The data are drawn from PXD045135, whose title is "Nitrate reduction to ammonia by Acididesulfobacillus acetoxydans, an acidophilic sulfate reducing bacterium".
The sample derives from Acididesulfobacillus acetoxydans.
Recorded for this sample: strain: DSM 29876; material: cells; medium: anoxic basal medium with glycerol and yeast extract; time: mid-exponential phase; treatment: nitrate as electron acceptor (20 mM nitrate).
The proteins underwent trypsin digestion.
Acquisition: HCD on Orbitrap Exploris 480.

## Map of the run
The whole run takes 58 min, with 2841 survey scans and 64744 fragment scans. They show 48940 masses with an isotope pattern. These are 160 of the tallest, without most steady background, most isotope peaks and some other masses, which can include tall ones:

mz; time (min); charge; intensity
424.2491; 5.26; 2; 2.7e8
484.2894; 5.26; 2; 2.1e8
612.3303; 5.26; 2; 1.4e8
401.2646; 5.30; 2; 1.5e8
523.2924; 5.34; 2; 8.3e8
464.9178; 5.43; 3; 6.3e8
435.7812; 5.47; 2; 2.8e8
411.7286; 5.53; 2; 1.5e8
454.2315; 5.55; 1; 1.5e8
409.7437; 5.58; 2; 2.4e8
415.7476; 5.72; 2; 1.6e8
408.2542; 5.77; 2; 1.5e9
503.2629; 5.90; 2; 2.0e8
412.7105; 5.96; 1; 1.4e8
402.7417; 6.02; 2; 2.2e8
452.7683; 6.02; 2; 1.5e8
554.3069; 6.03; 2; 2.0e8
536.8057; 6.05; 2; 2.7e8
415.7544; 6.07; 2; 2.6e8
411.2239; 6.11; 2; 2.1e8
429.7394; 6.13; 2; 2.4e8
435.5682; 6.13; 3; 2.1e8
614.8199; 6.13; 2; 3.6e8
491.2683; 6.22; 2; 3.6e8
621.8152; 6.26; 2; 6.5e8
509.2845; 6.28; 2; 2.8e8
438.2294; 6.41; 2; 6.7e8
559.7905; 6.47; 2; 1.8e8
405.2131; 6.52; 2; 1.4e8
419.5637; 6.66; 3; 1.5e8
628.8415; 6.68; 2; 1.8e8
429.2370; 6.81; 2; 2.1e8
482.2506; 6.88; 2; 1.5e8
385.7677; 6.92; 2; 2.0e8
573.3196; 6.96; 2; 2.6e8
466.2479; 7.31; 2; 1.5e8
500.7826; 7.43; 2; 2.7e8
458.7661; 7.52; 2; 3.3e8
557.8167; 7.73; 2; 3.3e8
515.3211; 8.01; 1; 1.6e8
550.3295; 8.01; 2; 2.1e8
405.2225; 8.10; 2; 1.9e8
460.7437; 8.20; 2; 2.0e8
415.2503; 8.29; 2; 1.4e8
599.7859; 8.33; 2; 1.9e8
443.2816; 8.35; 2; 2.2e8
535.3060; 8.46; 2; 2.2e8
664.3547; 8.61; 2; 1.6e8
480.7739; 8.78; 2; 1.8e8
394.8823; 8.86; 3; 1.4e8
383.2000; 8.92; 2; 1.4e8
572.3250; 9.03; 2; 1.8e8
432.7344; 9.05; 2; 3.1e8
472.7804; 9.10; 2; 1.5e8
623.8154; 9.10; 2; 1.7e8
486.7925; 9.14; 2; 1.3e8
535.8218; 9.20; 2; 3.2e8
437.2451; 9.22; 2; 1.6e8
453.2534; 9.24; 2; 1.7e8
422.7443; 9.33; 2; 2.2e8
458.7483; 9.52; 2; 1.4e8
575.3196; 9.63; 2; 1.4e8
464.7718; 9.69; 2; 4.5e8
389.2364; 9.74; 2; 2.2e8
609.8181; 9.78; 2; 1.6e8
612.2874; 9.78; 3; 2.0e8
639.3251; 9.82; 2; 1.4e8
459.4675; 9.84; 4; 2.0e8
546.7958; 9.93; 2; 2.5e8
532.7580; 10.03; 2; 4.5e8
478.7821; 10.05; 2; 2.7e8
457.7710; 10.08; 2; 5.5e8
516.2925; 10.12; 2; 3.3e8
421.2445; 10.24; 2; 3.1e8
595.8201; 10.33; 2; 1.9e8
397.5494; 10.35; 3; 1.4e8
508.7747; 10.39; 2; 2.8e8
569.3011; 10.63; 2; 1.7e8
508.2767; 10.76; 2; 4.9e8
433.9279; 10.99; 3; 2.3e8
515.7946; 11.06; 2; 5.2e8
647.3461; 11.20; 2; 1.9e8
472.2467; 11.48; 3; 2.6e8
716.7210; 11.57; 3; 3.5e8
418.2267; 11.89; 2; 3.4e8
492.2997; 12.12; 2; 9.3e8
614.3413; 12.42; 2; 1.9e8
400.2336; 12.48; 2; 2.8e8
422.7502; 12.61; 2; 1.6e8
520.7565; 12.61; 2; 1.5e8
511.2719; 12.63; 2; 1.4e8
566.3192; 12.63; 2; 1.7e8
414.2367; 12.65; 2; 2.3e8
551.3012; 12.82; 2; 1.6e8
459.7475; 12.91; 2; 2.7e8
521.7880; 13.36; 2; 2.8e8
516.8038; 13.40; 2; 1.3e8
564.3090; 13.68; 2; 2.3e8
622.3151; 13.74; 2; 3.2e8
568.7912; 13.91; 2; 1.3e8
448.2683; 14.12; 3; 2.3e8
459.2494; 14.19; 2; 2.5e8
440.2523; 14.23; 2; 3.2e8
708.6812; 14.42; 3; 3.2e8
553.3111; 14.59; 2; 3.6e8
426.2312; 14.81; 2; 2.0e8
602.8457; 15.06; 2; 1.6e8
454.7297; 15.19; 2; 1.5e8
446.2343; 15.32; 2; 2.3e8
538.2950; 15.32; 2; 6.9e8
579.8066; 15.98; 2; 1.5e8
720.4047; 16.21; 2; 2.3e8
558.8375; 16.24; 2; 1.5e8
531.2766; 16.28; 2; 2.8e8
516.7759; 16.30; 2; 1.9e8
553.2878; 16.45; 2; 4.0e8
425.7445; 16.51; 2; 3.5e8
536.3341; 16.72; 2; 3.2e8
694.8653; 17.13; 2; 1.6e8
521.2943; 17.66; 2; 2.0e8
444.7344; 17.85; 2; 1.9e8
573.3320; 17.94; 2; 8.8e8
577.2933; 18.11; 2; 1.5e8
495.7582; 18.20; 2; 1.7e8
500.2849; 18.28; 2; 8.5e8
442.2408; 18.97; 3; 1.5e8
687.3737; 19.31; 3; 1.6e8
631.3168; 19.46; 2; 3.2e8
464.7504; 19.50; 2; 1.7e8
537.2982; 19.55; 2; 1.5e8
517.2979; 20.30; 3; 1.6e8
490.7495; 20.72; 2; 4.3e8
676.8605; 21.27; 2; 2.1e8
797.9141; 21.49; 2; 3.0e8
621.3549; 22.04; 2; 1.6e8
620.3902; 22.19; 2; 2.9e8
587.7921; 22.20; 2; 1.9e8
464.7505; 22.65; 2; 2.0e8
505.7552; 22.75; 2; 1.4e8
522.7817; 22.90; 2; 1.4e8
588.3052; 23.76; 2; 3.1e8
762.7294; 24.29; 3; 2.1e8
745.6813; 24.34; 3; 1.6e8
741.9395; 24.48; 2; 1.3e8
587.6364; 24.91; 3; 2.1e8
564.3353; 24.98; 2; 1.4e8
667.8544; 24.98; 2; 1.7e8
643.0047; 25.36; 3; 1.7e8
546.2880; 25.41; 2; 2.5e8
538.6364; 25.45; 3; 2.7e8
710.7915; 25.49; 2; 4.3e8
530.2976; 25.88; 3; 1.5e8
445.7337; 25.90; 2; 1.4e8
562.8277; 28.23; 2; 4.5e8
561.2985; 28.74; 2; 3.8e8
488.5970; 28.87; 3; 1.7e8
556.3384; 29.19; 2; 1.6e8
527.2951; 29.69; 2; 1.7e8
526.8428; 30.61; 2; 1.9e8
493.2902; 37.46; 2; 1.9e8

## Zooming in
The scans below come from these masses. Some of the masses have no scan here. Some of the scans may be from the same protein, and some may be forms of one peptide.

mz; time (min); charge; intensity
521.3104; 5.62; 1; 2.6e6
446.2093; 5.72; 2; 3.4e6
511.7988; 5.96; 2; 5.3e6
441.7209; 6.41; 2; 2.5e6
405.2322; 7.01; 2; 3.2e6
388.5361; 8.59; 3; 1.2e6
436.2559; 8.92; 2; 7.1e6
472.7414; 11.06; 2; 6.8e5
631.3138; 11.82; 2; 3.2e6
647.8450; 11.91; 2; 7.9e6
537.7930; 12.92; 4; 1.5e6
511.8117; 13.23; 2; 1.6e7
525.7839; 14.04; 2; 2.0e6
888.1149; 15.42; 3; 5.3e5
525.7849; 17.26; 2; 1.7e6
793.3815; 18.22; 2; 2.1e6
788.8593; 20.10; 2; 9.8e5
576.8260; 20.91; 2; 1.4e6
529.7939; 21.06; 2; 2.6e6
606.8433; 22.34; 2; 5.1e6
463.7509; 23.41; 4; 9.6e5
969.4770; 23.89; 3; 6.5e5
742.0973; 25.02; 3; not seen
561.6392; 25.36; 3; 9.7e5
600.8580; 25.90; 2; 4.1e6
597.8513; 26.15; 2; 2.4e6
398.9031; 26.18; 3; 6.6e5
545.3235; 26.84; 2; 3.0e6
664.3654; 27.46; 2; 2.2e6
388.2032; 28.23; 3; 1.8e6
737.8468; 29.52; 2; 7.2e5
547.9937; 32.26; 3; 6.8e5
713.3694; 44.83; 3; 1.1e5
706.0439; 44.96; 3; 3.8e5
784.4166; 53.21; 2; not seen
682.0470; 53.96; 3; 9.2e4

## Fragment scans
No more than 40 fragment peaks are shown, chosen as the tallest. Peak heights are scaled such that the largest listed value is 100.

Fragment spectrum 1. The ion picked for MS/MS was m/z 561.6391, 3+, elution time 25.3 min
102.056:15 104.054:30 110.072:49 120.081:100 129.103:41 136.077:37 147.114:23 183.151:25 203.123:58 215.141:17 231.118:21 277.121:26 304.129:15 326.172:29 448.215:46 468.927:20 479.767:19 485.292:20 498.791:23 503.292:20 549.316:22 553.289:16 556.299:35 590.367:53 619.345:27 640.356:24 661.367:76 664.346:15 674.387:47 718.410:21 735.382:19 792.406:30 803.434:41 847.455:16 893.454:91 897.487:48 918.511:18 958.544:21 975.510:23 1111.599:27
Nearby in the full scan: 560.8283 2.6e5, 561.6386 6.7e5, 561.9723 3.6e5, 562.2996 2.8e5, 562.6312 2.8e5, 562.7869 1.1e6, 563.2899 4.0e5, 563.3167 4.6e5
Possible sequences: {"LTM[+15.9949]PLDVGSLHLTNR": 0.99}
Protein: NADH oxidase (DEACI_1308, A0A8S0W3M4)
Peak labels: 661.367 -> y12^2 | 110.072 -> imm(H) | 897.487 -> y8 | 556.299 -> y10^2 | 104.054 -> imm(M) | 326.172 -> PLD internal | 1111.599 -> y10 | 640.356 -> y5 | 498.791 -> y9^2 | 503.292 -> y4 | 485.292 -> y4-H2O | 215.141 -> b2

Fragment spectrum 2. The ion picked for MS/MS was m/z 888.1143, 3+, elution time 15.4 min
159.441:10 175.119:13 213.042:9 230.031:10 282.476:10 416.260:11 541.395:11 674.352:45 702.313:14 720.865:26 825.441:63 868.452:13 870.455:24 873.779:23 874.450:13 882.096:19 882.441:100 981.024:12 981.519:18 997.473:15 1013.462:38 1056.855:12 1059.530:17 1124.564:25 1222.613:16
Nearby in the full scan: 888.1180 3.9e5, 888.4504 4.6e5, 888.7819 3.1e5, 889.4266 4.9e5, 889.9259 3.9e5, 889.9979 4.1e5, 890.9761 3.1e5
Possible sequences: {"REESAEPVDLTGRPISNHEELQR": 0.90}
Protein: NTF2-like domain protein (DEACI_2452, A0A8S0VXC6)
Peak labels: 882.441 -> precursor-NH3^3 | 825.441 -> y14^2 | 674.352 -> y5 | 1013.462 -> b9 | 720.865 -> b13^2 | 1124.564 -> y20^2 | 882.096 -> precursor-H2O^3 | 981.519 -> y17^2+i | 1059.530 -> b19^2 | 1222.613 -> y10 | 702.313 -> b6 | 175.119 -> y1 | 874.450 -> y15-NH3^2 | 981.024 -> y17^2 | 416.260 -> y3

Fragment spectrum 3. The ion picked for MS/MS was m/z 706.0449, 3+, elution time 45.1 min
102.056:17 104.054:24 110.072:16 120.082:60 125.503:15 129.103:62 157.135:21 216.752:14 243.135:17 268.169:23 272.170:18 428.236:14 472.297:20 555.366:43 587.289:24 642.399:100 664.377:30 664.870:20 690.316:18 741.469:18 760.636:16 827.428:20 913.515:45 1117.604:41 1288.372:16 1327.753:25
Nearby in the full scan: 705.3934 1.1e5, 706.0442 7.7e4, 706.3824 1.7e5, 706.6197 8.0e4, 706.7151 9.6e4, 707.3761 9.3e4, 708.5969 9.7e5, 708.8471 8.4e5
Possible sequences: {"GAIEGDFVPLGFGDVSGILPR": 0.90}
Protein: ATP-dependent 6-phosphofructokinase (pfkA, A0A8S0WH36)
Peak labels: 642.399 -> y6 | 120.082 -> imm(F) | 913.515 -> y9 | 555.366 -> y5 | 1117.604 -> y11 | 664.377 -> y13^2 | 1327.753 -> y13 | 587.289 -> PLGFGD internal | 268.169 -> PLG internal | 272.170 -> y2 | 690.316 -> b7 | 741.469 -> y7 | 102.056 -> imm(E) | 243.135 -> IE internal

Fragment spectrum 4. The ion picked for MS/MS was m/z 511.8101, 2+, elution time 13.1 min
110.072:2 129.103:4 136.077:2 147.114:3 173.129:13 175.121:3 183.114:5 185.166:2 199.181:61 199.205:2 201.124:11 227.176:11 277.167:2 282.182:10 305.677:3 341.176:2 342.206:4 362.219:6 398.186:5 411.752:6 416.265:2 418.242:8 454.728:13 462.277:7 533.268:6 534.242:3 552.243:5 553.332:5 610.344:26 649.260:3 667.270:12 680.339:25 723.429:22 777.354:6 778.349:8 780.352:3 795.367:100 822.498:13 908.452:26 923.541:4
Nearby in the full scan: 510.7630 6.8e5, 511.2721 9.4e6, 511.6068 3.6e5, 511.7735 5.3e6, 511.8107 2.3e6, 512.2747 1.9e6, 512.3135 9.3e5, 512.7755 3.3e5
Possible sequences: {"VTVLGHLQR": 0.99}
Protein: ATP-dependent 6-phosphofructokinase (pfkA, A0A8S0WH36)
Peak labels: 610.344 -> y5 | 723.429 -> y6 | 822.498 -> y7 | 173.129 -> a2 | 201.124 -> b2 | 282.182 -> b3-H2O | 462.277 -> y8^2 | 411.752 -> y7^2 | 362.219 -> y6^2 | 183.114 -> b2-H2O | 923.541 -> y8 | 305.677 -> y5^2 | 175.121 -> y1 | 277.167 -> y4^2 | 416.265 -> y3 | 110.072 -> imm(H)
Likely co-fragmented peptide: IIDFDRDK (2+), giving 147.114 -> y1 | 227.176 -> b2 | 342.206 -> b3 | 418.242 -> y3 | 533.268 -> y4 | 680.339 -> y5 | 795.367 -> y6 | 908.452 -> y7

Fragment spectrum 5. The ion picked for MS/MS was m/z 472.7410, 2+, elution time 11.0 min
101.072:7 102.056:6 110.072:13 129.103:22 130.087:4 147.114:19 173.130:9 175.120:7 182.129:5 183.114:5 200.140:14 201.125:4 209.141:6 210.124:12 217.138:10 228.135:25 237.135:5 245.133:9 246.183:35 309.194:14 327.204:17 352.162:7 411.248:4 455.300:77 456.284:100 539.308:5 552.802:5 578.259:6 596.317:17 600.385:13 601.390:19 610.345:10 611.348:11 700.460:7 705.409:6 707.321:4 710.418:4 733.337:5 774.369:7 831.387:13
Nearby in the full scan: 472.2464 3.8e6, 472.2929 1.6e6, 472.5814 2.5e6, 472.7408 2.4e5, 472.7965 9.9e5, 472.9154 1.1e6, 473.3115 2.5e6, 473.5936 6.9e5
Possible sequences: {"LGGGGWQNR": 0.90}
Protein: NTF2-like domain protein (DEACI_2452, A0A8S0VXC6)
Peak labels: 228.135 -> b3 | 200.140 -> a3 | 831.387 -> y8 | 210.124 -> b3-H2O | 175.120 -> y1 | 774.369 -> y7 | 101.072 -> imm(Q)
Likely co-fragmented peptide: HVDPEQVAQHVR (3+), giving 237.135 -> b2 | 352.162 -> b3 | 411.248 -> y3 | 539.308 -> y4 | 578.259 -> b5 | 610.345 -> y5

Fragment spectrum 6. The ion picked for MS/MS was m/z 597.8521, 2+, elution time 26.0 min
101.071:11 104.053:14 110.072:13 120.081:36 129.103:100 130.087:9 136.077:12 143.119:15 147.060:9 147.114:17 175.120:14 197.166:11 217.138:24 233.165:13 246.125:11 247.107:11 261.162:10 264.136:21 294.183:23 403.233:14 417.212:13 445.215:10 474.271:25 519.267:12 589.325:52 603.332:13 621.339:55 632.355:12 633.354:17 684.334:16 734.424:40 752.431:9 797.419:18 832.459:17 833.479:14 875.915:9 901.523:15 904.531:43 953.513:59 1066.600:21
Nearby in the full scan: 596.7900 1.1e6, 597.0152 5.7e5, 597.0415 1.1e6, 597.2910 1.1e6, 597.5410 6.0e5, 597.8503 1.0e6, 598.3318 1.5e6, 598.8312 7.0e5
Possible sequences: {"KIGVIFQDFK": 0.99}
Protein: Cell division ATP-binding protein FtsE (ftsE, A0A8S0WDZ0)
Peak labels: 129.103 -> y1-H2O | 953.513 -> y8 | 120.081 -> imm(F) | 294.183 -> y2 | 1066.600 -> y9 | 797.419 -> y6 | 147.114 -> y1 | 684.334 -> y5 | 901.523 -> b8 | 101.071 -> imm(Q) | 130.087 -> y1-NH3
Likely co-fragmented peptide: QYGLIFAGAQK (2+), giving 403.233 -> y4 | 474.271 -> y5 | 621.339 -> y6 | 734.424 -> y7 | 904.531 -> y9

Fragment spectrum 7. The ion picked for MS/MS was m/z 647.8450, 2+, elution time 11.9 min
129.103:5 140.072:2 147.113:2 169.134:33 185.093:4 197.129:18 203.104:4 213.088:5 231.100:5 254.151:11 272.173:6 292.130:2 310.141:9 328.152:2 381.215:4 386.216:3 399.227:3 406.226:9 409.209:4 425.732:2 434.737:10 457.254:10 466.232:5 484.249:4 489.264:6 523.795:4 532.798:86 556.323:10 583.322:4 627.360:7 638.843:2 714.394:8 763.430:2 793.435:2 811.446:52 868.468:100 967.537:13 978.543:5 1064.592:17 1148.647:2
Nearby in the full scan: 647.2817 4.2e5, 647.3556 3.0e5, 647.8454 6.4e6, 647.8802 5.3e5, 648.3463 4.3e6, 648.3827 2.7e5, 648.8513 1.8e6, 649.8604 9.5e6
Possible sequences: {"ETPVGPSAVANPR": 0.99}
Protein: NADH oxidase (DEACI_1308, A0A8S0W3M4)
Peak labels: 868.468 -> y9 | 532.798 -> y11^2 | 811.446 -> y8 | 169.134 -> PV-CO internal | 197.129 -> PV internal | 1064.592 -> y11 | 967.537 -> y10 | 254.151 -> PVG internal | 457.254 -> y4 | 556.323 -> y5 | 434.737 -> y9^2 | 406.226 -> y8^2 | 310.141 -> b3-H2O | 714.394 -> y7 | 627.360 -> y6 | 272.173 -> y2 | 466.232 -> b5-H2O | 213.088 -> b2-H2O | 231.100 -> b2 | 203.104 -> a2 | 583.322 -> y12^2 | 185.093 -> PS internal | 409.209 -> b4-H2O | 523.795 -> y11-H2O^2 | 386.216 -> y3 | 638.843 -> precursor-H2O^2 | 793.435 -> y8-H2O | 425.732 -> y9-H2O^2 | 328.152 -> b3

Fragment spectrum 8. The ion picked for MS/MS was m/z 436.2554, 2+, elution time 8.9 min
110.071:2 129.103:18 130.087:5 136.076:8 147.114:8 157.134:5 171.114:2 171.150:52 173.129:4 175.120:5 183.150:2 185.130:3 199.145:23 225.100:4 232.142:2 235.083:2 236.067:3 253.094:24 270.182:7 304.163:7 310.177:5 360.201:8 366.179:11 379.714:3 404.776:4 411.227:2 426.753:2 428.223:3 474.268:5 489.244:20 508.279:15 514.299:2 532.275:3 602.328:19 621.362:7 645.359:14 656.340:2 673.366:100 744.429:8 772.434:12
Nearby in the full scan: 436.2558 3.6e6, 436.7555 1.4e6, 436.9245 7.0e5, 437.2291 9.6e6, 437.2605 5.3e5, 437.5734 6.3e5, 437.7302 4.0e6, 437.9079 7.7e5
Possible sequences: {"VVAIEQGR": 0.99}
Protein: Cell division ATP-binding protein FtsE (ftsE, A0A8S0WDZ0)
Peak labels: 673.366 -> y6 | 171.150 -> a2 | 199.145 -> b2 | 489.244 -> y4 | 602.328 -> y5 | 772.434 -> y7 | 360.201 -> y3 | 270.182 -> b3 | 157.134 -> AI-CO internal | 175.120 -> y1 | 185.130 -> AI internal | 171.114 -> VA internal | 656.340 -> y6-NH3 | 232.142 -> y2
Likely co-fragmented peptide: DHIPTYK (2+), giving 147.114 -> y1 | 253.094 -> b2 | 310.177 -> y2 | 366.179 -> b3 | 411.227 -> y3 | 508.279 -> y4 | 621.362 -> y5

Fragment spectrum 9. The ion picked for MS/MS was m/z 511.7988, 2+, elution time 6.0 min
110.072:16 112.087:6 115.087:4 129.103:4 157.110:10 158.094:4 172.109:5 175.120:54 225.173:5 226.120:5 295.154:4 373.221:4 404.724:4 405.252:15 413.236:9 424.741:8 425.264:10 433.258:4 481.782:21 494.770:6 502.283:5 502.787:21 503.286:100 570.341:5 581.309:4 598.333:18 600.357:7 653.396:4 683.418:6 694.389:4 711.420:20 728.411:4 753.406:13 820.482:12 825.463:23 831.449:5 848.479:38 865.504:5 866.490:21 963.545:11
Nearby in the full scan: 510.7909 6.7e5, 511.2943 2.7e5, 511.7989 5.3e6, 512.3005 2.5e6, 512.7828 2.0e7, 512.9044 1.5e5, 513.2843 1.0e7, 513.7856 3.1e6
Possible sequences: {"RLAQEIHR": 0.99}
Protein: NADH oxidase (DEACI_1308, A0A8S0W3M4)
Peak labels: 503.286 -> precursor-NH3^2 | 175.120 -> y1 | 848.479 -> b7 | 866.490 -> y7 | 711.420 -> b6 | 598.333 -> b5 | 110.072 -> imm(H) | 753.406 -> y6 | 820.482 -> a7 | 425.264 -> y3 | 157.110 -> y1-H2O | 424.741 -> b7^2 | 112.087 -> imm(R-NH3) | 831.449 -> b7-NH3 | 570.341 -> a5 | 158.094 -> y1-NH3 | 694.389 -> b6-NH3 | 295.154 -> y2-NH3 | 581.309 -> b5-NH3

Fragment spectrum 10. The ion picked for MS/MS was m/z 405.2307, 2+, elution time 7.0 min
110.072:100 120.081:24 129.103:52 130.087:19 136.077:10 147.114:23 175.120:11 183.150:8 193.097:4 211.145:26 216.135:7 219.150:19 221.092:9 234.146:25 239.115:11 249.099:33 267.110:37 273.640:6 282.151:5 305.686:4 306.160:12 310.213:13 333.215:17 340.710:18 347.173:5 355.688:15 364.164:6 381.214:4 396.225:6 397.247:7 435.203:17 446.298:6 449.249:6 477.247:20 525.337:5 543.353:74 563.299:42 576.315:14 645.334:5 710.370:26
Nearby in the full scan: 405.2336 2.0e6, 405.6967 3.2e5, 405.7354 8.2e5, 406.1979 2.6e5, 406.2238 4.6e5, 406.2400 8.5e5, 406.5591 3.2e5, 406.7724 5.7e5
Possible sequences: {"[+42.0106]-SHPLVSK": 0.99}
Protein: Tetratricopeptide repeat protein (DEACI_1935, A0A8S0WY42)
Peak labels: 110.072 -> imm(H) | 543.353 -> y5 | 129.103 -> y1-H2O | 267.110 -> b2 | 249.099 -> b2-H2O | 211.145 -> PL internal | 234.146 -> y2 | 147.114 -> y1 | 477.247 -> b4 | 130.087 -> y1-NH3 | 340.710 -> y6^2 | 333.215 -> y3 | 576.315 -> b5 | 310.213 -> PLV internal | 239.115 -> a2 | 183.150 -> PL-CO internal | 397.247 -> PLVS internal | 216.135 -> y2-H2O | 396.225 -> precursor-H2O^2 | 364.164 -> b3 | 446.298 -> y4 | 449.249 -> a4 | 525.337 -> y5-H2O | 645.334 -> b6-H2O

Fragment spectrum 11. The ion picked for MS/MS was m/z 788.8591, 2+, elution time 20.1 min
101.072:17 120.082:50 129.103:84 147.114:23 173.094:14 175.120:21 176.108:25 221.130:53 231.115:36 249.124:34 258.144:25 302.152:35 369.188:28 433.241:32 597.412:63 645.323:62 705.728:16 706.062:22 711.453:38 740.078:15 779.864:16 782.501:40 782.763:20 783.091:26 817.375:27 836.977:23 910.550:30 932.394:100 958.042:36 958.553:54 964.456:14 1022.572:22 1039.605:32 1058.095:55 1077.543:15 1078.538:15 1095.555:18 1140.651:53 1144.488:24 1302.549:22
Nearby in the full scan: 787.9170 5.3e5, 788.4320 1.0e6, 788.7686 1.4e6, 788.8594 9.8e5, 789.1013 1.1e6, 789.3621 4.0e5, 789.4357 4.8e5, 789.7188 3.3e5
Possible sequences: {"RPDFWDDPDSAQK": 0.99}
Protein: Peptide chain release factor 2 (prfB, A0A8S0Y1N3)
Peak labels: 932.394 -> b7 | 129.103 -> y1-H2O | 645.323 -> y6 | 120.082 -> imm(F) | 433.241 -> y4 | 369.188 -> b3 | 817.375 -> b6 | 258.144 -> y2-NH3 | 1144.488 -> b9 | 147.114 -> y1 | 1302.549 -> b11 | 101.072 -> imm(Q) | 779.864 -> precursor-H2O^2
Likely co-fragmented peptide: FTAEGGKYAGLKTEQANPVILR (3+), giving 175.120 -> y1 | 249.124 -> b2 | 597.412 -> y5 | 711.453 -> y6 | 910.550 -> y8 | 1095.555 -> b11 | 1140.651 -> y10

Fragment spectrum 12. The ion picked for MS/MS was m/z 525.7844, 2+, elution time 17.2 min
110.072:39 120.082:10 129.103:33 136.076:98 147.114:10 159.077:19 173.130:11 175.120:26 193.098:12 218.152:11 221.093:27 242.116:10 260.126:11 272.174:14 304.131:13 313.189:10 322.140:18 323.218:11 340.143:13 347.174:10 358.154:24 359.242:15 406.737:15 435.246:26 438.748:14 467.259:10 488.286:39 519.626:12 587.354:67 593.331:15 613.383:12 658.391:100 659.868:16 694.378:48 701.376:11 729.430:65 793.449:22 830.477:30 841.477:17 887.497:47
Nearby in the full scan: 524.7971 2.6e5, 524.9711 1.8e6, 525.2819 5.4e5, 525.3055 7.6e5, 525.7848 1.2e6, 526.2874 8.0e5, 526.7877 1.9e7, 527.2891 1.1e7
Possible sequences: {"YGTAAVEALR": 0.99}
Protein: ATP-dependent 6-phosphofructokinase (pfkA, A0A8S0WH36)
Peak labels: 658.391 -> y6 | 136.076 -> imm(Y) | 587.354 -> y5 | 729.430 -> y7 | 887.497 -> y9 | 488.286 -> y4 | 830.477 -> y8 | 221.093 -> b2 | 435.246 -> y9-H2O^2 | 175.120 -> y1 | 159.077 -> GT internal | 322.140 -> b3 | 359.242 -> y3 | 406.737 -> y8-H2O^2 | 304.131 -> b3-H2O | 193.098 -> a2

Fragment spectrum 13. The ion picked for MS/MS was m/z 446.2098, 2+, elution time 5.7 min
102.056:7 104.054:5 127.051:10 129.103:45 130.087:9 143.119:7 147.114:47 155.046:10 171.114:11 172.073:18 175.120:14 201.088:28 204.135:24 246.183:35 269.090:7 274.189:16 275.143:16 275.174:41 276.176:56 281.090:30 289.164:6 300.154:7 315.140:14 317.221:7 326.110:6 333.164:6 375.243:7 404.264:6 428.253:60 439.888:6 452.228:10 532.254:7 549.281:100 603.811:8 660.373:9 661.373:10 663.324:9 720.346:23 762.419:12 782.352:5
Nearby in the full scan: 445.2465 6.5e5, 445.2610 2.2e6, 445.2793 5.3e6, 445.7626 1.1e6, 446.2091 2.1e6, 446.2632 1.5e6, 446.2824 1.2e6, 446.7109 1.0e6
Possible sequences: {"GNGNPYNR": 0.99}
Protein: NTF2-like domain protein (DEACI_2452, A0A8S0VXC6)
Peak labels: 549.281 -> y4 | 720.346 -> y6 | 172.073 -> b2 | 275.143 -> y4^2 | 175.120 -> y1 | 452.228 -> y3 | 155.046 -> b2-NH3 | 663.324 -> y5 | 532.254 -> y4-NH3 | 326.110 -> b4-NH3 | 289.164 -> y2

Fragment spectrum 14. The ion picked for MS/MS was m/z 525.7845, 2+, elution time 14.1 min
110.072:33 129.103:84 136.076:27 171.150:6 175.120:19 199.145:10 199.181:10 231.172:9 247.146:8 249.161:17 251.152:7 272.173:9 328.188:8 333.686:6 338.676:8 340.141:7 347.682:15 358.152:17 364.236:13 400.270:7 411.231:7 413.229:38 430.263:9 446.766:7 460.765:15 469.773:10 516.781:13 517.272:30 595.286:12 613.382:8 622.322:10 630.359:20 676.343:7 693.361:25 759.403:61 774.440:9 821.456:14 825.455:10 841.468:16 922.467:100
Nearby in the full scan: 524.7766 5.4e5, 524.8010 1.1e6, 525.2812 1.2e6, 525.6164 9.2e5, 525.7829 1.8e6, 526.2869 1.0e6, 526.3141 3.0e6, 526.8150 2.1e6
Possible sequences: none found

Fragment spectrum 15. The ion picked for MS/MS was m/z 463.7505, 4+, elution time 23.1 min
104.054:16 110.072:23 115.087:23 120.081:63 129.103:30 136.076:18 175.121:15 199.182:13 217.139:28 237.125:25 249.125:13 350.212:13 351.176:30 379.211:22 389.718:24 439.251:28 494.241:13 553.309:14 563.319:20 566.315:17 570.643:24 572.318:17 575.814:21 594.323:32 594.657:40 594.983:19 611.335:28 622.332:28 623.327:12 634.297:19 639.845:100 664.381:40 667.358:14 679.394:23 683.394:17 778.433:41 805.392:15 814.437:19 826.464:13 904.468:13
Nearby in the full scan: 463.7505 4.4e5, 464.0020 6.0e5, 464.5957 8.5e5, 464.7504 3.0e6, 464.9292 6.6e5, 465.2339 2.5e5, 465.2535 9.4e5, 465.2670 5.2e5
Possible sequences: {"AADRYGIEVVGVKDGFR": 0.99}
Protein: ATP-dependent 6-phosphofructokinase (pfkA, A0A8S0WH36)
Peak labels: 120.081 -> imm(F) | 778.433 -> y7 | 594.657 -> y16^3+i | 594.323 -> y16^3 | 439.251 -> y8^2 | 622.332 -> y5 | 570.643 -> y15^3 | 389.718 -> y7^2 | 115.087 -> a2 | 379.211 -> y3 | 634.297 -> b6 | 136.076 -> imm(Y) | 175.121 -> y1 | 553.309 -> y10^2 | 494.241 -> y4

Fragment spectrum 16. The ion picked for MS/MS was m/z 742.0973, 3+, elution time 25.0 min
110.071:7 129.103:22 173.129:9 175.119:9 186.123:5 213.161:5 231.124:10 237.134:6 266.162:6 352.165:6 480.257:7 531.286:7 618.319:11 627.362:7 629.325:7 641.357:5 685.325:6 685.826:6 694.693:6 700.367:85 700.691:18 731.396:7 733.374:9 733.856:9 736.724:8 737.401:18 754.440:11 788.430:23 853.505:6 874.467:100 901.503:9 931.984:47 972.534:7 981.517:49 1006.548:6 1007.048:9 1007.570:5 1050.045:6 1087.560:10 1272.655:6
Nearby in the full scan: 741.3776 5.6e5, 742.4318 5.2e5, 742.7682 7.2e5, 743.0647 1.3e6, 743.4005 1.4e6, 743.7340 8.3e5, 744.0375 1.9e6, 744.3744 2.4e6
Possible sequences: {"VLDKANIVVGKDALGLSGAEVR": 0.99}
Protein: Type II secretion system protein E (DEACI_1506, A0A8S0VX44)
Peak labels: 788.430 -> y8 | 737.401 -> b7-NH3 | 618.319 -> y6 | 754.440 -> b7 | 1087.560 -> y11 | 1007.048 -> y20^2+i | 901.503 -> y9 | 175.119 -> y1 | 972.534 -> y10 | 731.396 -> y7 | 531.286 -> y5 | 853.505 -> b8 | 1006.548 -> y20^2 | 641.357 -> b6 | 213.161 -> b2

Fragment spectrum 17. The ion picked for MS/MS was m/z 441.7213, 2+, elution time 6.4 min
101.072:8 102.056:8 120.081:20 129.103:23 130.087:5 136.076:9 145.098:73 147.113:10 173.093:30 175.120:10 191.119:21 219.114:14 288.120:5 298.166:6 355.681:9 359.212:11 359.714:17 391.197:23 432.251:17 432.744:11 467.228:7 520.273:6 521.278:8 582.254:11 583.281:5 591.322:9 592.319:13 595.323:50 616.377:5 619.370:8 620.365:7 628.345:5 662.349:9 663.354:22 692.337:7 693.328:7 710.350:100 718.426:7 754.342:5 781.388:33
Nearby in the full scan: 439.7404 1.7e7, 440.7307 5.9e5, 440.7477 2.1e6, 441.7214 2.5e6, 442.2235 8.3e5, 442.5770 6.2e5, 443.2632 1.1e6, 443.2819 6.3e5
Possible sequences: {"TADYREK": 0.98}
Protein: NTF2-like domain protein (DEACI_2452, A0A8S0VXC6)
Peak labels: 710.350 -> y5 | 145.098 -> a2 | 595.323 -> y4 | 781.388 -> y6 | 173.093 -> b2 | 129.103 -> y1-H2O | 391.197 -> y6^2 | 147.113 -> y1 | 355.681 -> y5^2 | 136.076 -> imm(Y) | 102.056 -> imm(E) | 693.328 -> y5-NH3 | 692.337 -> y5-H2O | 298.166 -> y4^2 | 130.087 -> y1-NH3 | 288.120 -> b3

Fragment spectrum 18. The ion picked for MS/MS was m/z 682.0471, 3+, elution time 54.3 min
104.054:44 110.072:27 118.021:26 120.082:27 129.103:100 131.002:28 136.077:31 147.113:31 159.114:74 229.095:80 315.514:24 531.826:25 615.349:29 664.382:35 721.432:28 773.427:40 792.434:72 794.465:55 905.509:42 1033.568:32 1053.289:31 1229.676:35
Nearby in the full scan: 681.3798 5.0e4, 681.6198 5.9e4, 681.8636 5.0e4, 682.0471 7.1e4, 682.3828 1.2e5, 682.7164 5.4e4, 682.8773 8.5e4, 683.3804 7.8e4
Possible sequences: unknown

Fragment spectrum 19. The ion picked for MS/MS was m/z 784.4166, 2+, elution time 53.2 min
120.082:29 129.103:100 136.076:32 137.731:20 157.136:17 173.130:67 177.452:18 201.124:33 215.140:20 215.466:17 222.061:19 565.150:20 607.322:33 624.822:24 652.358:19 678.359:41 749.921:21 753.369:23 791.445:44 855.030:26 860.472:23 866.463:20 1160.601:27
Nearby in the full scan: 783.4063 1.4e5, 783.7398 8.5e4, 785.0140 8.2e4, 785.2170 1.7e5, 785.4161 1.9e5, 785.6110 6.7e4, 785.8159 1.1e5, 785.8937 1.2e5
Possible sequences: {"ISLATSEGELYVTGK": 0.60}
Protein: Sporulation protein YqfC (DEACI_1272, A0A8S0XDF9), if the peptide is right
Peak labels: 129.103 -> y1-H2O | 173.130 -> a2 | 791.445 -> y7-H2O | 201.124 -> b2 | 136.076 -> imm(Y) | 866.463 -> y8

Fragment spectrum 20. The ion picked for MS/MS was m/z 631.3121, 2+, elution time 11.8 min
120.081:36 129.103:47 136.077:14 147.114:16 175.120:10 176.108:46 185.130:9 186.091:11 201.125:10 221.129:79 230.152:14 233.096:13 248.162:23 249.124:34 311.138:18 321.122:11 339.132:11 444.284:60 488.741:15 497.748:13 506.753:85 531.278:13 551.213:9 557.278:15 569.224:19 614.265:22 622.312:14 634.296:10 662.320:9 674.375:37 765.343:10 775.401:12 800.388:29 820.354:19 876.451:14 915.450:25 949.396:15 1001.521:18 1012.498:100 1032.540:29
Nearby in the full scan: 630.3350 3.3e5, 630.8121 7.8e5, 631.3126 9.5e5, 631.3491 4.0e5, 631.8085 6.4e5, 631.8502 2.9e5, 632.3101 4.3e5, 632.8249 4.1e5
Possible sequences: {"LAYNPDSPDAAK": 0.90}
Protein: Flagellar basal-body rod protein FlgC (DEACI_0272, A0A8S0X723)
Peak labels: 129.103 -> y1-H2O | 800.388 -> y8 | 147.114 -> y1 | 622.312 -> precursor-H2O^2 | 136.077 -> imm(Y) | 201.125 -> y2-NH3 | 185.130 -> b2
Likely co-fragmented peptide: TKSGIIMPDTAK (2+), giving 230.152 -> b2 | 531.278 -> y5 | 662.320 -> y6 | 775.401 -> y7 | 1032.540 -> y10

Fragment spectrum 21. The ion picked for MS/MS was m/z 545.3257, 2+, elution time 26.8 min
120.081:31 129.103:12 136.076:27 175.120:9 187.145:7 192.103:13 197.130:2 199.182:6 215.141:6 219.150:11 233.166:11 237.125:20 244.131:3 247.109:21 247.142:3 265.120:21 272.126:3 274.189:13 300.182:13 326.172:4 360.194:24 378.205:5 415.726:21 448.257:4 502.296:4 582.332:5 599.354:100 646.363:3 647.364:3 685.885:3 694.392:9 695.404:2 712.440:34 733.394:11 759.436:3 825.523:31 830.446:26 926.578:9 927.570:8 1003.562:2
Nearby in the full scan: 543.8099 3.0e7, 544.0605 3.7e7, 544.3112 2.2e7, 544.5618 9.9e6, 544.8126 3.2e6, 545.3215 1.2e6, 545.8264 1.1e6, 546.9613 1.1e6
Possible sequences: {"YTILPVEVR": 0.99}
Protein: Type II secretion system protein E (DEACI_1506, A0A8S0VX44)
Peak labels: 599.354 -> y5 | 712.440 -> y6 | 825.523 -> y7 | 136.076 -> imm(Y) | 360.194 -> b3-H2O | 247.109 -> b2-H2O | 265.120 -> b2 | 237.125 -> a2 | 300.182 -> y5^2 | 274.189 -> y2 | 175.120 -> y1 | 926.578 -> y8 | 187.145 -> TI-CO internal | 215.141 -> TI internal | 582.332 -> y5-NH3 | 378.205 -> b3 | 502.296 -> y4 | 326.172 -> PVE internal | 197.130 -> PV internal

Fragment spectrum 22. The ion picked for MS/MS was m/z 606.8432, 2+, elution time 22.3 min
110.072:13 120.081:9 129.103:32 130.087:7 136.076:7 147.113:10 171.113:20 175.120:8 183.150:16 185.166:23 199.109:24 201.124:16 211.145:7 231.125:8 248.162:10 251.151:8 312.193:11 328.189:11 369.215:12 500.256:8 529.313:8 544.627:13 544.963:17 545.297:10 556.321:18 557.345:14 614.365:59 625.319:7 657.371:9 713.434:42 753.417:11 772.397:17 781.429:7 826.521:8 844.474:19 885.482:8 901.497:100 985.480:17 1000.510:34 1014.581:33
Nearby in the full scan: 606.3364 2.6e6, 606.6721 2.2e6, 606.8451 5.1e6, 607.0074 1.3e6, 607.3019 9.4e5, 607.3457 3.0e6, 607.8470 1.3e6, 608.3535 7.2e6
Possible sequences: {"TPIGMVGPVVSR": 0.99}
Protein: Type II secretion system protein E (DEACI_1506, A0A8S0VX44)
Peak labels: 901.497 -> y9 | 614.365 -> y6 | 713.434 -> y7 | 1014.581 -> y10 | 199.109 -> b2 | 171.113 -> a2 | 844.474 -> y8 | 556.321 -> y11^2 | 183.150 -> PI-CO internal | 557.345 -> y5 | 369.215 -> b4 | 312.193 -> b3 | 175.120 -> y1 | 500.256 -> b5 | 211.145 -> PI internal
Likely co-fragmented peptide: VIDIDQSPIGR (2+), giving 328.189 -> b3 | 529.313 -> y5 | 657.371 -> y6 | 772.397 -> y7 | 885.482 -> y8 | 1000.510 -> y9

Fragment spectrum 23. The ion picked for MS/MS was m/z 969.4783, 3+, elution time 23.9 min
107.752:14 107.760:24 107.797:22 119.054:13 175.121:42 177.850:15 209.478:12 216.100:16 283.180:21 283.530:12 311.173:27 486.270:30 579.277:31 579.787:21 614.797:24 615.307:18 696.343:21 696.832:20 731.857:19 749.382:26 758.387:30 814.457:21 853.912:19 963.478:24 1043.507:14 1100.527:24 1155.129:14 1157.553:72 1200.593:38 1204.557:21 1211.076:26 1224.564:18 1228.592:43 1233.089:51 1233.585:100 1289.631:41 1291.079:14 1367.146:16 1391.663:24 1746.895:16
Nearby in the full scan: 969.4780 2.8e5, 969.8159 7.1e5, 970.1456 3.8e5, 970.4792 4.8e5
Possible sequences: {"GGTILGTTNRDNPFAYAGGGGDKAEPVDR": 0.99}
Protein: ATP-dependent 6-phosphofructokinase (pfkA, A0A8S0WH36)
Peak labels: 1233.585 -> y24^2+i | 1157.553 -> y12 | 1233.089 -> y24^2 | 1228.592 -> y13 | 175.121 -> y1 | 1289.631 -> y25^2 | 1200.593 -> b12 | 579.277 -> y12^2 | 486.270 -> y4 | 758.387 -> b15^2 | 311.173 -> b4-H2O | 749.382 -> b15-H2O^2 | 1211.076 -> b25^2 | 1100.527 -> y11 | 614.797 -> y13^2 | 963.478 -> precursor-H2O^3 | 1391.663 -> y14 | 814.457 -> y7 | 1204.557 -> y23^2 | 696.343 -> y14^2 | 853.912 -> y17^2 | 731.857 -> y15^2 | 615.307 -> y5 | 1224.564 -> y24-NH3^2 | 216.100 -> b3 | 1043.507 -> y10

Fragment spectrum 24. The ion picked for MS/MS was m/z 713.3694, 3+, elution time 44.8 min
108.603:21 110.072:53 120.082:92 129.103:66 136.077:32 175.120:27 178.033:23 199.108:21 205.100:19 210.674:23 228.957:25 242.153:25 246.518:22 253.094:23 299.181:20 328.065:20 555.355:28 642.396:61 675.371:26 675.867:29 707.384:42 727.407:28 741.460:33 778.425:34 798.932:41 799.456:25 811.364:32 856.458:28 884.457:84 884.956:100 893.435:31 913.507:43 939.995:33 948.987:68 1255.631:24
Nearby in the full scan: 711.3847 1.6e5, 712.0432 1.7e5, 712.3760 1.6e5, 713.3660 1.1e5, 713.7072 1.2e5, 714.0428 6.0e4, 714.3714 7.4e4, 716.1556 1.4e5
Possible sequences: {"GAIEGDFVPLGFGDVSGILPR with a sodium ion in place of a proton (+21.982 Da) (unlocalised)": 0.40}
Protein: ATP-dependent 6-phosphofructokinase (pfkA, A0A8S0WH36), if the peptide is right
Peak labels: 884.956 -> y17^2+i | 120.082 -> imm(F) | 884.457 -> y17^2 | 948.987 -> y18^2 | 642.396 -> y6 | 913.507 -> y9 | 778.425 -> y15-H2O^2 | 741.460 -> y7 | 811.364 -> b8 | 555.355 -> y5 | 175.120 -> y1 | 242.153 -> b3 | 205.100 -> GF internal

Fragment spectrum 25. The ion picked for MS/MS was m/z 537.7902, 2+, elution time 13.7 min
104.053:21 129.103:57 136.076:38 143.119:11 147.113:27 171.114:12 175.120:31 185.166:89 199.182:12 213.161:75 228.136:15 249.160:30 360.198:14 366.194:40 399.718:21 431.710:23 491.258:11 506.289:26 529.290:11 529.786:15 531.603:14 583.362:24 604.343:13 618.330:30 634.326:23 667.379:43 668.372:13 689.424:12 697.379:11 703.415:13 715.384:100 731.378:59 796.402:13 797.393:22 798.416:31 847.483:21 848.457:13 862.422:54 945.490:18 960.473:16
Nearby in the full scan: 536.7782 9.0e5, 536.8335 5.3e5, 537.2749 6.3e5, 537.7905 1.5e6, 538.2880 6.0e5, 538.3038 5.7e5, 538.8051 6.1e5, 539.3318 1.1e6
Possible sequences: {"LVM[+15.9949]PPMATAK": 0.70, "LVMPPM[+15.9949]ATAK": 0.20}
The doubt is over which residue is modified.
Protein: NADH oxidase (DEACI_1308, A0A8S0W3M4)
Peak labels for the leading candidate: 715.384 -> y7 | 185.166 -> a2 | 213.161 -> b2 | 129.103 -> y1-H2O | 862.422 -> y8 | 798.416 -> y8-CH4SO | 618.330 -> y6 | 147.113 -> y1 | 431.710 -> y8^2 | 104.053 -> imm(M) | 399.718 -> y8-CH4SO^2 | 360.198 -> b3 | 697.379 -> y7-H2O

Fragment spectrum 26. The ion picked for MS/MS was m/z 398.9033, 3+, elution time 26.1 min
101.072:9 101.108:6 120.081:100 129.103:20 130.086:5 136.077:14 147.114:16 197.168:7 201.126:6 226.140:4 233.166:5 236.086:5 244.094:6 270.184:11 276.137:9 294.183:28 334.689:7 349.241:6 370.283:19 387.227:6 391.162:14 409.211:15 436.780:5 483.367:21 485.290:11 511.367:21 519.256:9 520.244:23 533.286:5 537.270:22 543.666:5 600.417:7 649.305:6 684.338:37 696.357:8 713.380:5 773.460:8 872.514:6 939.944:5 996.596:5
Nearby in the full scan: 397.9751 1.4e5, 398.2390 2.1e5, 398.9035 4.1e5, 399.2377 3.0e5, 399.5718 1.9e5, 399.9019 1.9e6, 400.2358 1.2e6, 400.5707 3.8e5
Same neutral mass as scan 6, at another charge and at about the same time. The peaks in common include scan 6's y1, y2 and y5.
Possible sequences: {"KIGVIFQDFK": 0.99}
Protein: Cell division ATP-binding protein FtsE (ftsE, A0A8S0WDZ0)
Peak labels: 120.081 -> imm(F) | 684.338 -> y5 | 294.183 -> y2 | 520.244 -> y4-NH3 | 537.270 -> y4 | 483.367 -> a5 | 511.367 -> b5 | 129.103 -> y1-H2O | 147.114 -> y1 | 409.211 -> y3 | 391.162 -> FQD internal | 270.184 -> IGV internal | 101.072 -> imm(Q) | 276.137 -> FQ internal | 519.256 -> y4-H2O | 244.094 -> QD internal | 101.108 -> a1 | 130.086 -> y1-NH3

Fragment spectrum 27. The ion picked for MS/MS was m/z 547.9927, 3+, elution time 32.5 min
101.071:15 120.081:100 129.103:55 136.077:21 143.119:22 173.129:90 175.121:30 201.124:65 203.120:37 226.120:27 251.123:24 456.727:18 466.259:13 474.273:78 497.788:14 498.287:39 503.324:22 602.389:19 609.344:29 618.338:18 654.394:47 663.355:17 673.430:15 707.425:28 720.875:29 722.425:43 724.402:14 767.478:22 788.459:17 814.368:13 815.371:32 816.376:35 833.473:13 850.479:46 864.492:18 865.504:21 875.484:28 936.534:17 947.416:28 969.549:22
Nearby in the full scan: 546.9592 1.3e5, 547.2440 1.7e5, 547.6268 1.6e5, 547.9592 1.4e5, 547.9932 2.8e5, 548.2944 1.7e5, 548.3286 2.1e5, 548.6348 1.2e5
Possible sequences: {"DIVRVALSDAVDKLK": 0.99}
Protein: ATP-dependent 6-phosphofructokinase (pfkA, A0A8S0WH36)
Peak labels: 201.124 -> a2 | 129.103 -> y1-H2O | 654.394 -> b6 | 875.484 -> y8 | 707.425 -> y13^2 | 503.324 -> y4 | 969.549 -> b9 | 767.478 -> b7 | 602.389 -> y5 | 788.459 -> y7 | 673.430 -> y6

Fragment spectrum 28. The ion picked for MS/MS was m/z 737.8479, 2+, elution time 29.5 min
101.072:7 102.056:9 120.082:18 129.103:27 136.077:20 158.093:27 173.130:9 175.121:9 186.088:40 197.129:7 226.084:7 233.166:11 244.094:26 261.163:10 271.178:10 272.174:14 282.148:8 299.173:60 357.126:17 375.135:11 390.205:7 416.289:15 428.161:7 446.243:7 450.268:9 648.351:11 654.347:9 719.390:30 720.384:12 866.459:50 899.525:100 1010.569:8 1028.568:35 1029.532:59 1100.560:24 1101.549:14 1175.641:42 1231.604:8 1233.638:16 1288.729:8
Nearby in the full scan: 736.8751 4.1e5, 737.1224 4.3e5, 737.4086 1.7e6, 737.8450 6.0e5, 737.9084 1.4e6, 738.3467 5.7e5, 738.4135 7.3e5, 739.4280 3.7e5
Possible sequences: {"ENMAYFAQTFPR": 0.99}
Protein: NTF2-like domain protein (DEACI_2452, A0A8S0VXC6)
Peak labels: 1029.532 -> y8 | 866.459 -> y7 | 719.390 -> y6 | 158.093 -> y1-NH3 | 244.094 -> b2 | 1100.560 -> y9 | 136.077 -> imm(Y) | 120.082 -> imm(F) | 357.126 -> b3-H2O | 272.174 -> y2 | 648.351 -> y5 | 375.135 -> b3 | 175.121 -> y1 | 102.056 -> a1 | 1231.604 -> y10 | 101.072 -> imm(Q) | 226.084 -> b2-H2O | 428.161 -> b4-H2O
Likely co-fragmented peptide: NALFEPSEAVGIVK (2+), giving 186.088 -> b2 | 299.173 -> b3 | 416.289 -> y4 | 446.243 -> b4 | 899.525 -> y9 | 1028.568 -> y10 | 1175.641 -> y11 | 1288.729 -> y12

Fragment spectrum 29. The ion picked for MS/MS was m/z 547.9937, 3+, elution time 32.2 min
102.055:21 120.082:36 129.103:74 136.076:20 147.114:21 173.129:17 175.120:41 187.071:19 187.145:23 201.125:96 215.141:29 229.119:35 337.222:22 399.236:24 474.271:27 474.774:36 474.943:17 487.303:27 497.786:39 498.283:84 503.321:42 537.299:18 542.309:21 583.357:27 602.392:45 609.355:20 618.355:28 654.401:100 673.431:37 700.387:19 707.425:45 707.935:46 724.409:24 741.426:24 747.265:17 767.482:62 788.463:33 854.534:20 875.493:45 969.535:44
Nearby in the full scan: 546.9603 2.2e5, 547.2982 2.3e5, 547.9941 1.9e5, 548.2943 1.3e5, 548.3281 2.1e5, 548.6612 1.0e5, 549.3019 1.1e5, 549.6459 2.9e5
Same precursor as scan 27 and at about the same time. Recurring here: that scan's b7, b9, y4, y5, y6, y7, y8 and y13^2.
Possible sequences: {"DIVRVALSDAVDKLK": 0.99}
Protein: ATP-dependent 6-phosphofructokinase (pfkA, A0A8S0WH36)
Peak labels: 654.401 -> b6 | 201.125 -> a2 | 129.103 -> y1-H2O | 767.482 -> b7 | 875.493 -> y8 | 602.392 -> y5 | 707.425 -> y13^2 | 969.535 -> b9 | 503.321 -> y4 | 673.431 -> y6 | 229.119 -> b2 | 788.463 -> y7 | 583.357 -> b5 | 337.222 -> y6^2 | 542.309 -> precursor-NH3^3 | 147.114 -> y1 | 187.071 -> DA internal

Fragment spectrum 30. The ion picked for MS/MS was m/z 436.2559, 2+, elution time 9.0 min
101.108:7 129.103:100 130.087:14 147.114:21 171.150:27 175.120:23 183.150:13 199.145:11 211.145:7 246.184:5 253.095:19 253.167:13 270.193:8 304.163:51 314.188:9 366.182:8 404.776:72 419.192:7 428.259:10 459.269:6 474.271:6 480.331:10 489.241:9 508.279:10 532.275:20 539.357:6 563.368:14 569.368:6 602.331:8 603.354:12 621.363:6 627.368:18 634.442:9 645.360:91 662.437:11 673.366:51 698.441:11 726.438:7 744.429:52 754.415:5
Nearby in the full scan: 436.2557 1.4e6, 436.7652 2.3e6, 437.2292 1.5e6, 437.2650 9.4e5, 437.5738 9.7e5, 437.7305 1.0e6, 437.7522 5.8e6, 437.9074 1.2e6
The same precursor as scan 8 and at about the same time. The peaks in common include scan 8's b2, y1, y4, y5 and y6.
Possible sequences: {"VVAIEQGR": 0.98}
Protein: Cell division ATP-binding protein FtsE (ftsE, A0A8S0WDZ0)
Peak labels: 673.366 -> y6 | 171.150 -> a2 | 175.120 -> y1 | 199.145 -> b2 | 489.241 -> y4 | 602.331 -> y5 | 754.415 -> y7-H2O

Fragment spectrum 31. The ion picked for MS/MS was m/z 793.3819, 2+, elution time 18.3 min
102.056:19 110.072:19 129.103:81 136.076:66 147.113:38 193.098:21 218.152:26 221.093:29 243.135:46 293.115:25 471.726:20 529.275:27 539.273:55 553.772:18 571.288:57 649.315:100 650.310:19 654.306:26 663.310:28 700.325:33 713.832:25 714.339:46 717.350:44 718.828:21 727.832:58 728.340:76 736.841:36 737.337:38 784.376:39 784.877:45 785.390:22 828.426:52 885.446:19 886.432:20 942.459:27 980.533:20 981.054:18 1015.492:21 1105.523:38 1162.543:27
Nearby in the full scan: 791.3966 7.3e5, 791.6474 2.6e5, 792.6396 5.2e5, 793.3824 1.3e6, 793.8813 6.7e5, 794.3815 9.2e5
Possible sequences: {"IARDDEKGGYGYEL": 0.99}
Protein: Cell division ATP-binding protein FtsE (ftsE, A0A8S0WDZ0)
Peak labels: 728.340 -> b13^2+i | 136.076 -> imm(Y) | 727.832 -> b13^2 | 571.288 -> b5 | 828.426 -> b7 | 243.135 -> y2-H2O | 784.877 -> precursor-NH3^2 | 784.376 -> precursor-H2O^2 | 1105.523 -> b10 | 737.337 -> y13^2+i | 736.841 -> y13^2 | 700.325 -> b6 | 221.093 -> GY internal | 663.310 -> b12^2 | 942.459 -> b9 | 1162.543 -> b11 | 654.306 -> b12-H2O^2 | 293.115 -> YE internal | 718.828 -> b13-H2O^2 | 193.098 -> GY-CO internal | 1015.492 -> y9 | 886.432 -> y8 | 102.056 -> imm(E) | 885.446 -> b8

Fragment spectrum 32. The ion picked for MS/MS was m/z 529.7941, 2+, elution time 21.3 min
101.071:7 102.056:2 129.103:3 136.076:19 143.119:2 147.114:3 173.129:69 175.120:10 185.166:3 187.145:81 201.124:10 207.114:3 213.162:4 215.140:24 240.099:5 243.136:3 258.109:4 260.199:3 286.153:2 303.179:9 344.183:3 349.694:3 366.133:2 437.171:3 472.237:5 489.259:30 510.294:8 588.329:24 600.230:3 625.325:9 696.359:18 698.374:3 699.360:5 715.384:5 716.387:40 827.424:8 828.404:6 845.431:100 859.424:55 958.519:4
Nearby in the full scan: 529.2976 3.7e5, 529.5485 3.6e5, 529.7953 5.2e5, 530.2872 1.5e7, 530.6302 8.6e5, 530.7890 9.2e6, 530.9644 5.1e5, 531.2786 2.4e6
Possible sequences: {"LVMPPMATAK": 0.90}
Protein: NADH oxidase (DEACI_1308, A0A8S0W3M4)
Peak labels: 201.124 -> y2-NH3 | 828.404 -> y8-H2O | 715.384 -> y7 | 213.162 -> b2 | 185.166 -> a2 | 147.114 -> y1 | 129.103 -> y1-H2O
Likely co-fragmented peptide: TLEQVWQR (2+), giving 175.120 -> y1 | 215.140 -> b2 | 303.179 -> y2 | 344.183 -> b3 | 472.237 -> b4 | 489.259 -> y3 | 588.329 -> y4 | 716.387 -> y5 | 845.431 -> y6

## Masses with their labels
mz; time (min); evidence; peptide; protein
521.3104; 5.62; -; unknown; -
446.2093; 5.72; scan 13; GNGNPYNR; NTF2-like domain protein (A0A8S0VXC6)
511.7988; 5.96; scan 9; RLAQEIHR; NADH oxidase (A0A8S0W3M4)
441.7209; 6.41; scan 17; TADYREK; NTF2-like domain protein (A0A8S0VXC6)
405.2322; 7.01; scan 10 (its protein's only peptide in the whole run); [+42.0106]-SHPLVSK; Tetratricopeptide repeat protein (A0A8S0WY42) (rests on one peptide)
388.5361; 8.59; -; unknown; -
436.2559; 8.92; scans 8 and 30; VVAIEQGR; ftsE
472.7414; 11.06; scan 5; LGGGGWQNR; NTF2-like domain protein (A0A8S0VXC6)
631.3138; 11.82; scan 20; LAYNPDSPDAAK; Flagellar basal-body rod protein FlgC (A0A8S0X723)
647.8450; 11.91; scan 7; ETPVGPSAVANPR; NADH oxidase (A0A8S0W3M4)
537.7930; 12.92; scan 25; LVM[+15.9949]PPMATAK (site uncertain); NADH oxidase (A0A8S0W3M4)
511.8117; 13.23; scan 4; VTVLGHLQR; pfkA
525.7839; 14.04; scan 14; unknown; -
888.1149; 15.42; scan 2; REESAEPVDLTGRPISNHEELQR; NTF2-like domain protein (A0A8S0VXC6)
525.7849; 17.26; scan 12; YGTAAVEALR; pfkA
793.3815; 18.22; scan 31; IARDDEKGGYGYEL; ftsE
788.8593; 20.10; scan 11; RPDFWDDPDSAQK; prfB
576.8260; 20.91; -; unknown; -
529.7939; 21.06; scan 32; LVMPPMATAK; NADH oxidase (A0A8S0W3M4)
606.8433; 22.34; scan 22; TPIGMVGPVVSR; Type II secretion system protein E (A0A8S0VX44)
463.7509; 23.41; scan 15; AADRYGIEVVGVKDGFR; pfkA
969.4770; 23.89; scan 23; GGTILGTTNRDNPFAYAGGGGDKAEPVDR; pfkA
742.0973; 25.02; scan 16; VLDKANIVVGKDALGLSGAEVR; Type II secretion system protein E (A0A8S0VX44)
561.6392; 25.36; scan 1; LTM[+15.9949]PLDVGSLHLTNR; NADH oxidase (A0A8S0W3M4)
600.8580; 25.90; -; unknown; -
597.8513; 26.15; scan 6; KIGVIFQDFK; ftsE
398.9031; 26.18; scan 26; KIGVIFQDFK; ftsE
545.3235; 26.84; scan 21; YTILPVEVR; Type II secretion system protein E (A0A8S0VX44)
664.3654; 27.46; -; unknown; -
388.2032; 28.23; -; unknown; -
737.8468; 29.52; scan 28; ENMAYFAQTFPR; NTF2-like domain protein (A0A8S0VXC6)
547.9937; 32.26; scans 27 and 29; DIVRVALSDAVDKLK; pfkA
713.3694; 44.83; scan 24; GAIEGDFVPLGFGDVSGILPR plus a sodium ion in place of a proton (+21.982 Da), site not determined (only a guess); pfkA, if the peptide is right
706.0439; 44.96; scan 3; GAIEGDFVPLGFGDVSGILPR; pfkA
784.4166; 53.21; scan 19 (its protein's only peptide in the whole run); ISLATSEGELYVTGK (uncertain); Sporulation protein YqfC (A0A8S0XDF9), if the peptide is right (rests on one peptide)
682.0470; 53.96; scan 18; unknown; -

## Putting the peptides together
- Scans 1, 7, 9, 25 and 32: 4 peptides of NADH oxidase (DEACI_1308, A0A8S0W3M4). These scans cover residues 4-28, 86-93 and 116-128 of its 330 residues.
- Scans 2, 5, 13, 17 and 28: 5 peptides of NTF2-like domain protein (DEACI_2452, A0A8S0VXC6). These scans cover residues 106-114, 122-129, 136-158, 168-179 and 217-223 of its 325 residues.
- Scans 3, 4, 12, 15, 23, 27 and 29: 6 peptides of ATP-dependent 6-phosphofructokinase (pfkA, A0A8S0WH36). These scans cover residues 26-92, 278-286, 301-310 and 324-338 of its 359 residues. Scan 24 may belong here too.
- Scans 6, 8, 26, 30 and 31: 3 peptides of Cell division ATP-binding protein FtsE (ftsE, A0A8S0WDZ0). These scans cover residues 80-89 and 207-228 of its 228 residues.
- Scans 16, 21 and 22: 3 peptides of Type II secretion system protein E (DEACI_1506, A0A8S0VX44). These scans cover residues 207-215, 352-363 and 411-432 of its 690 residues.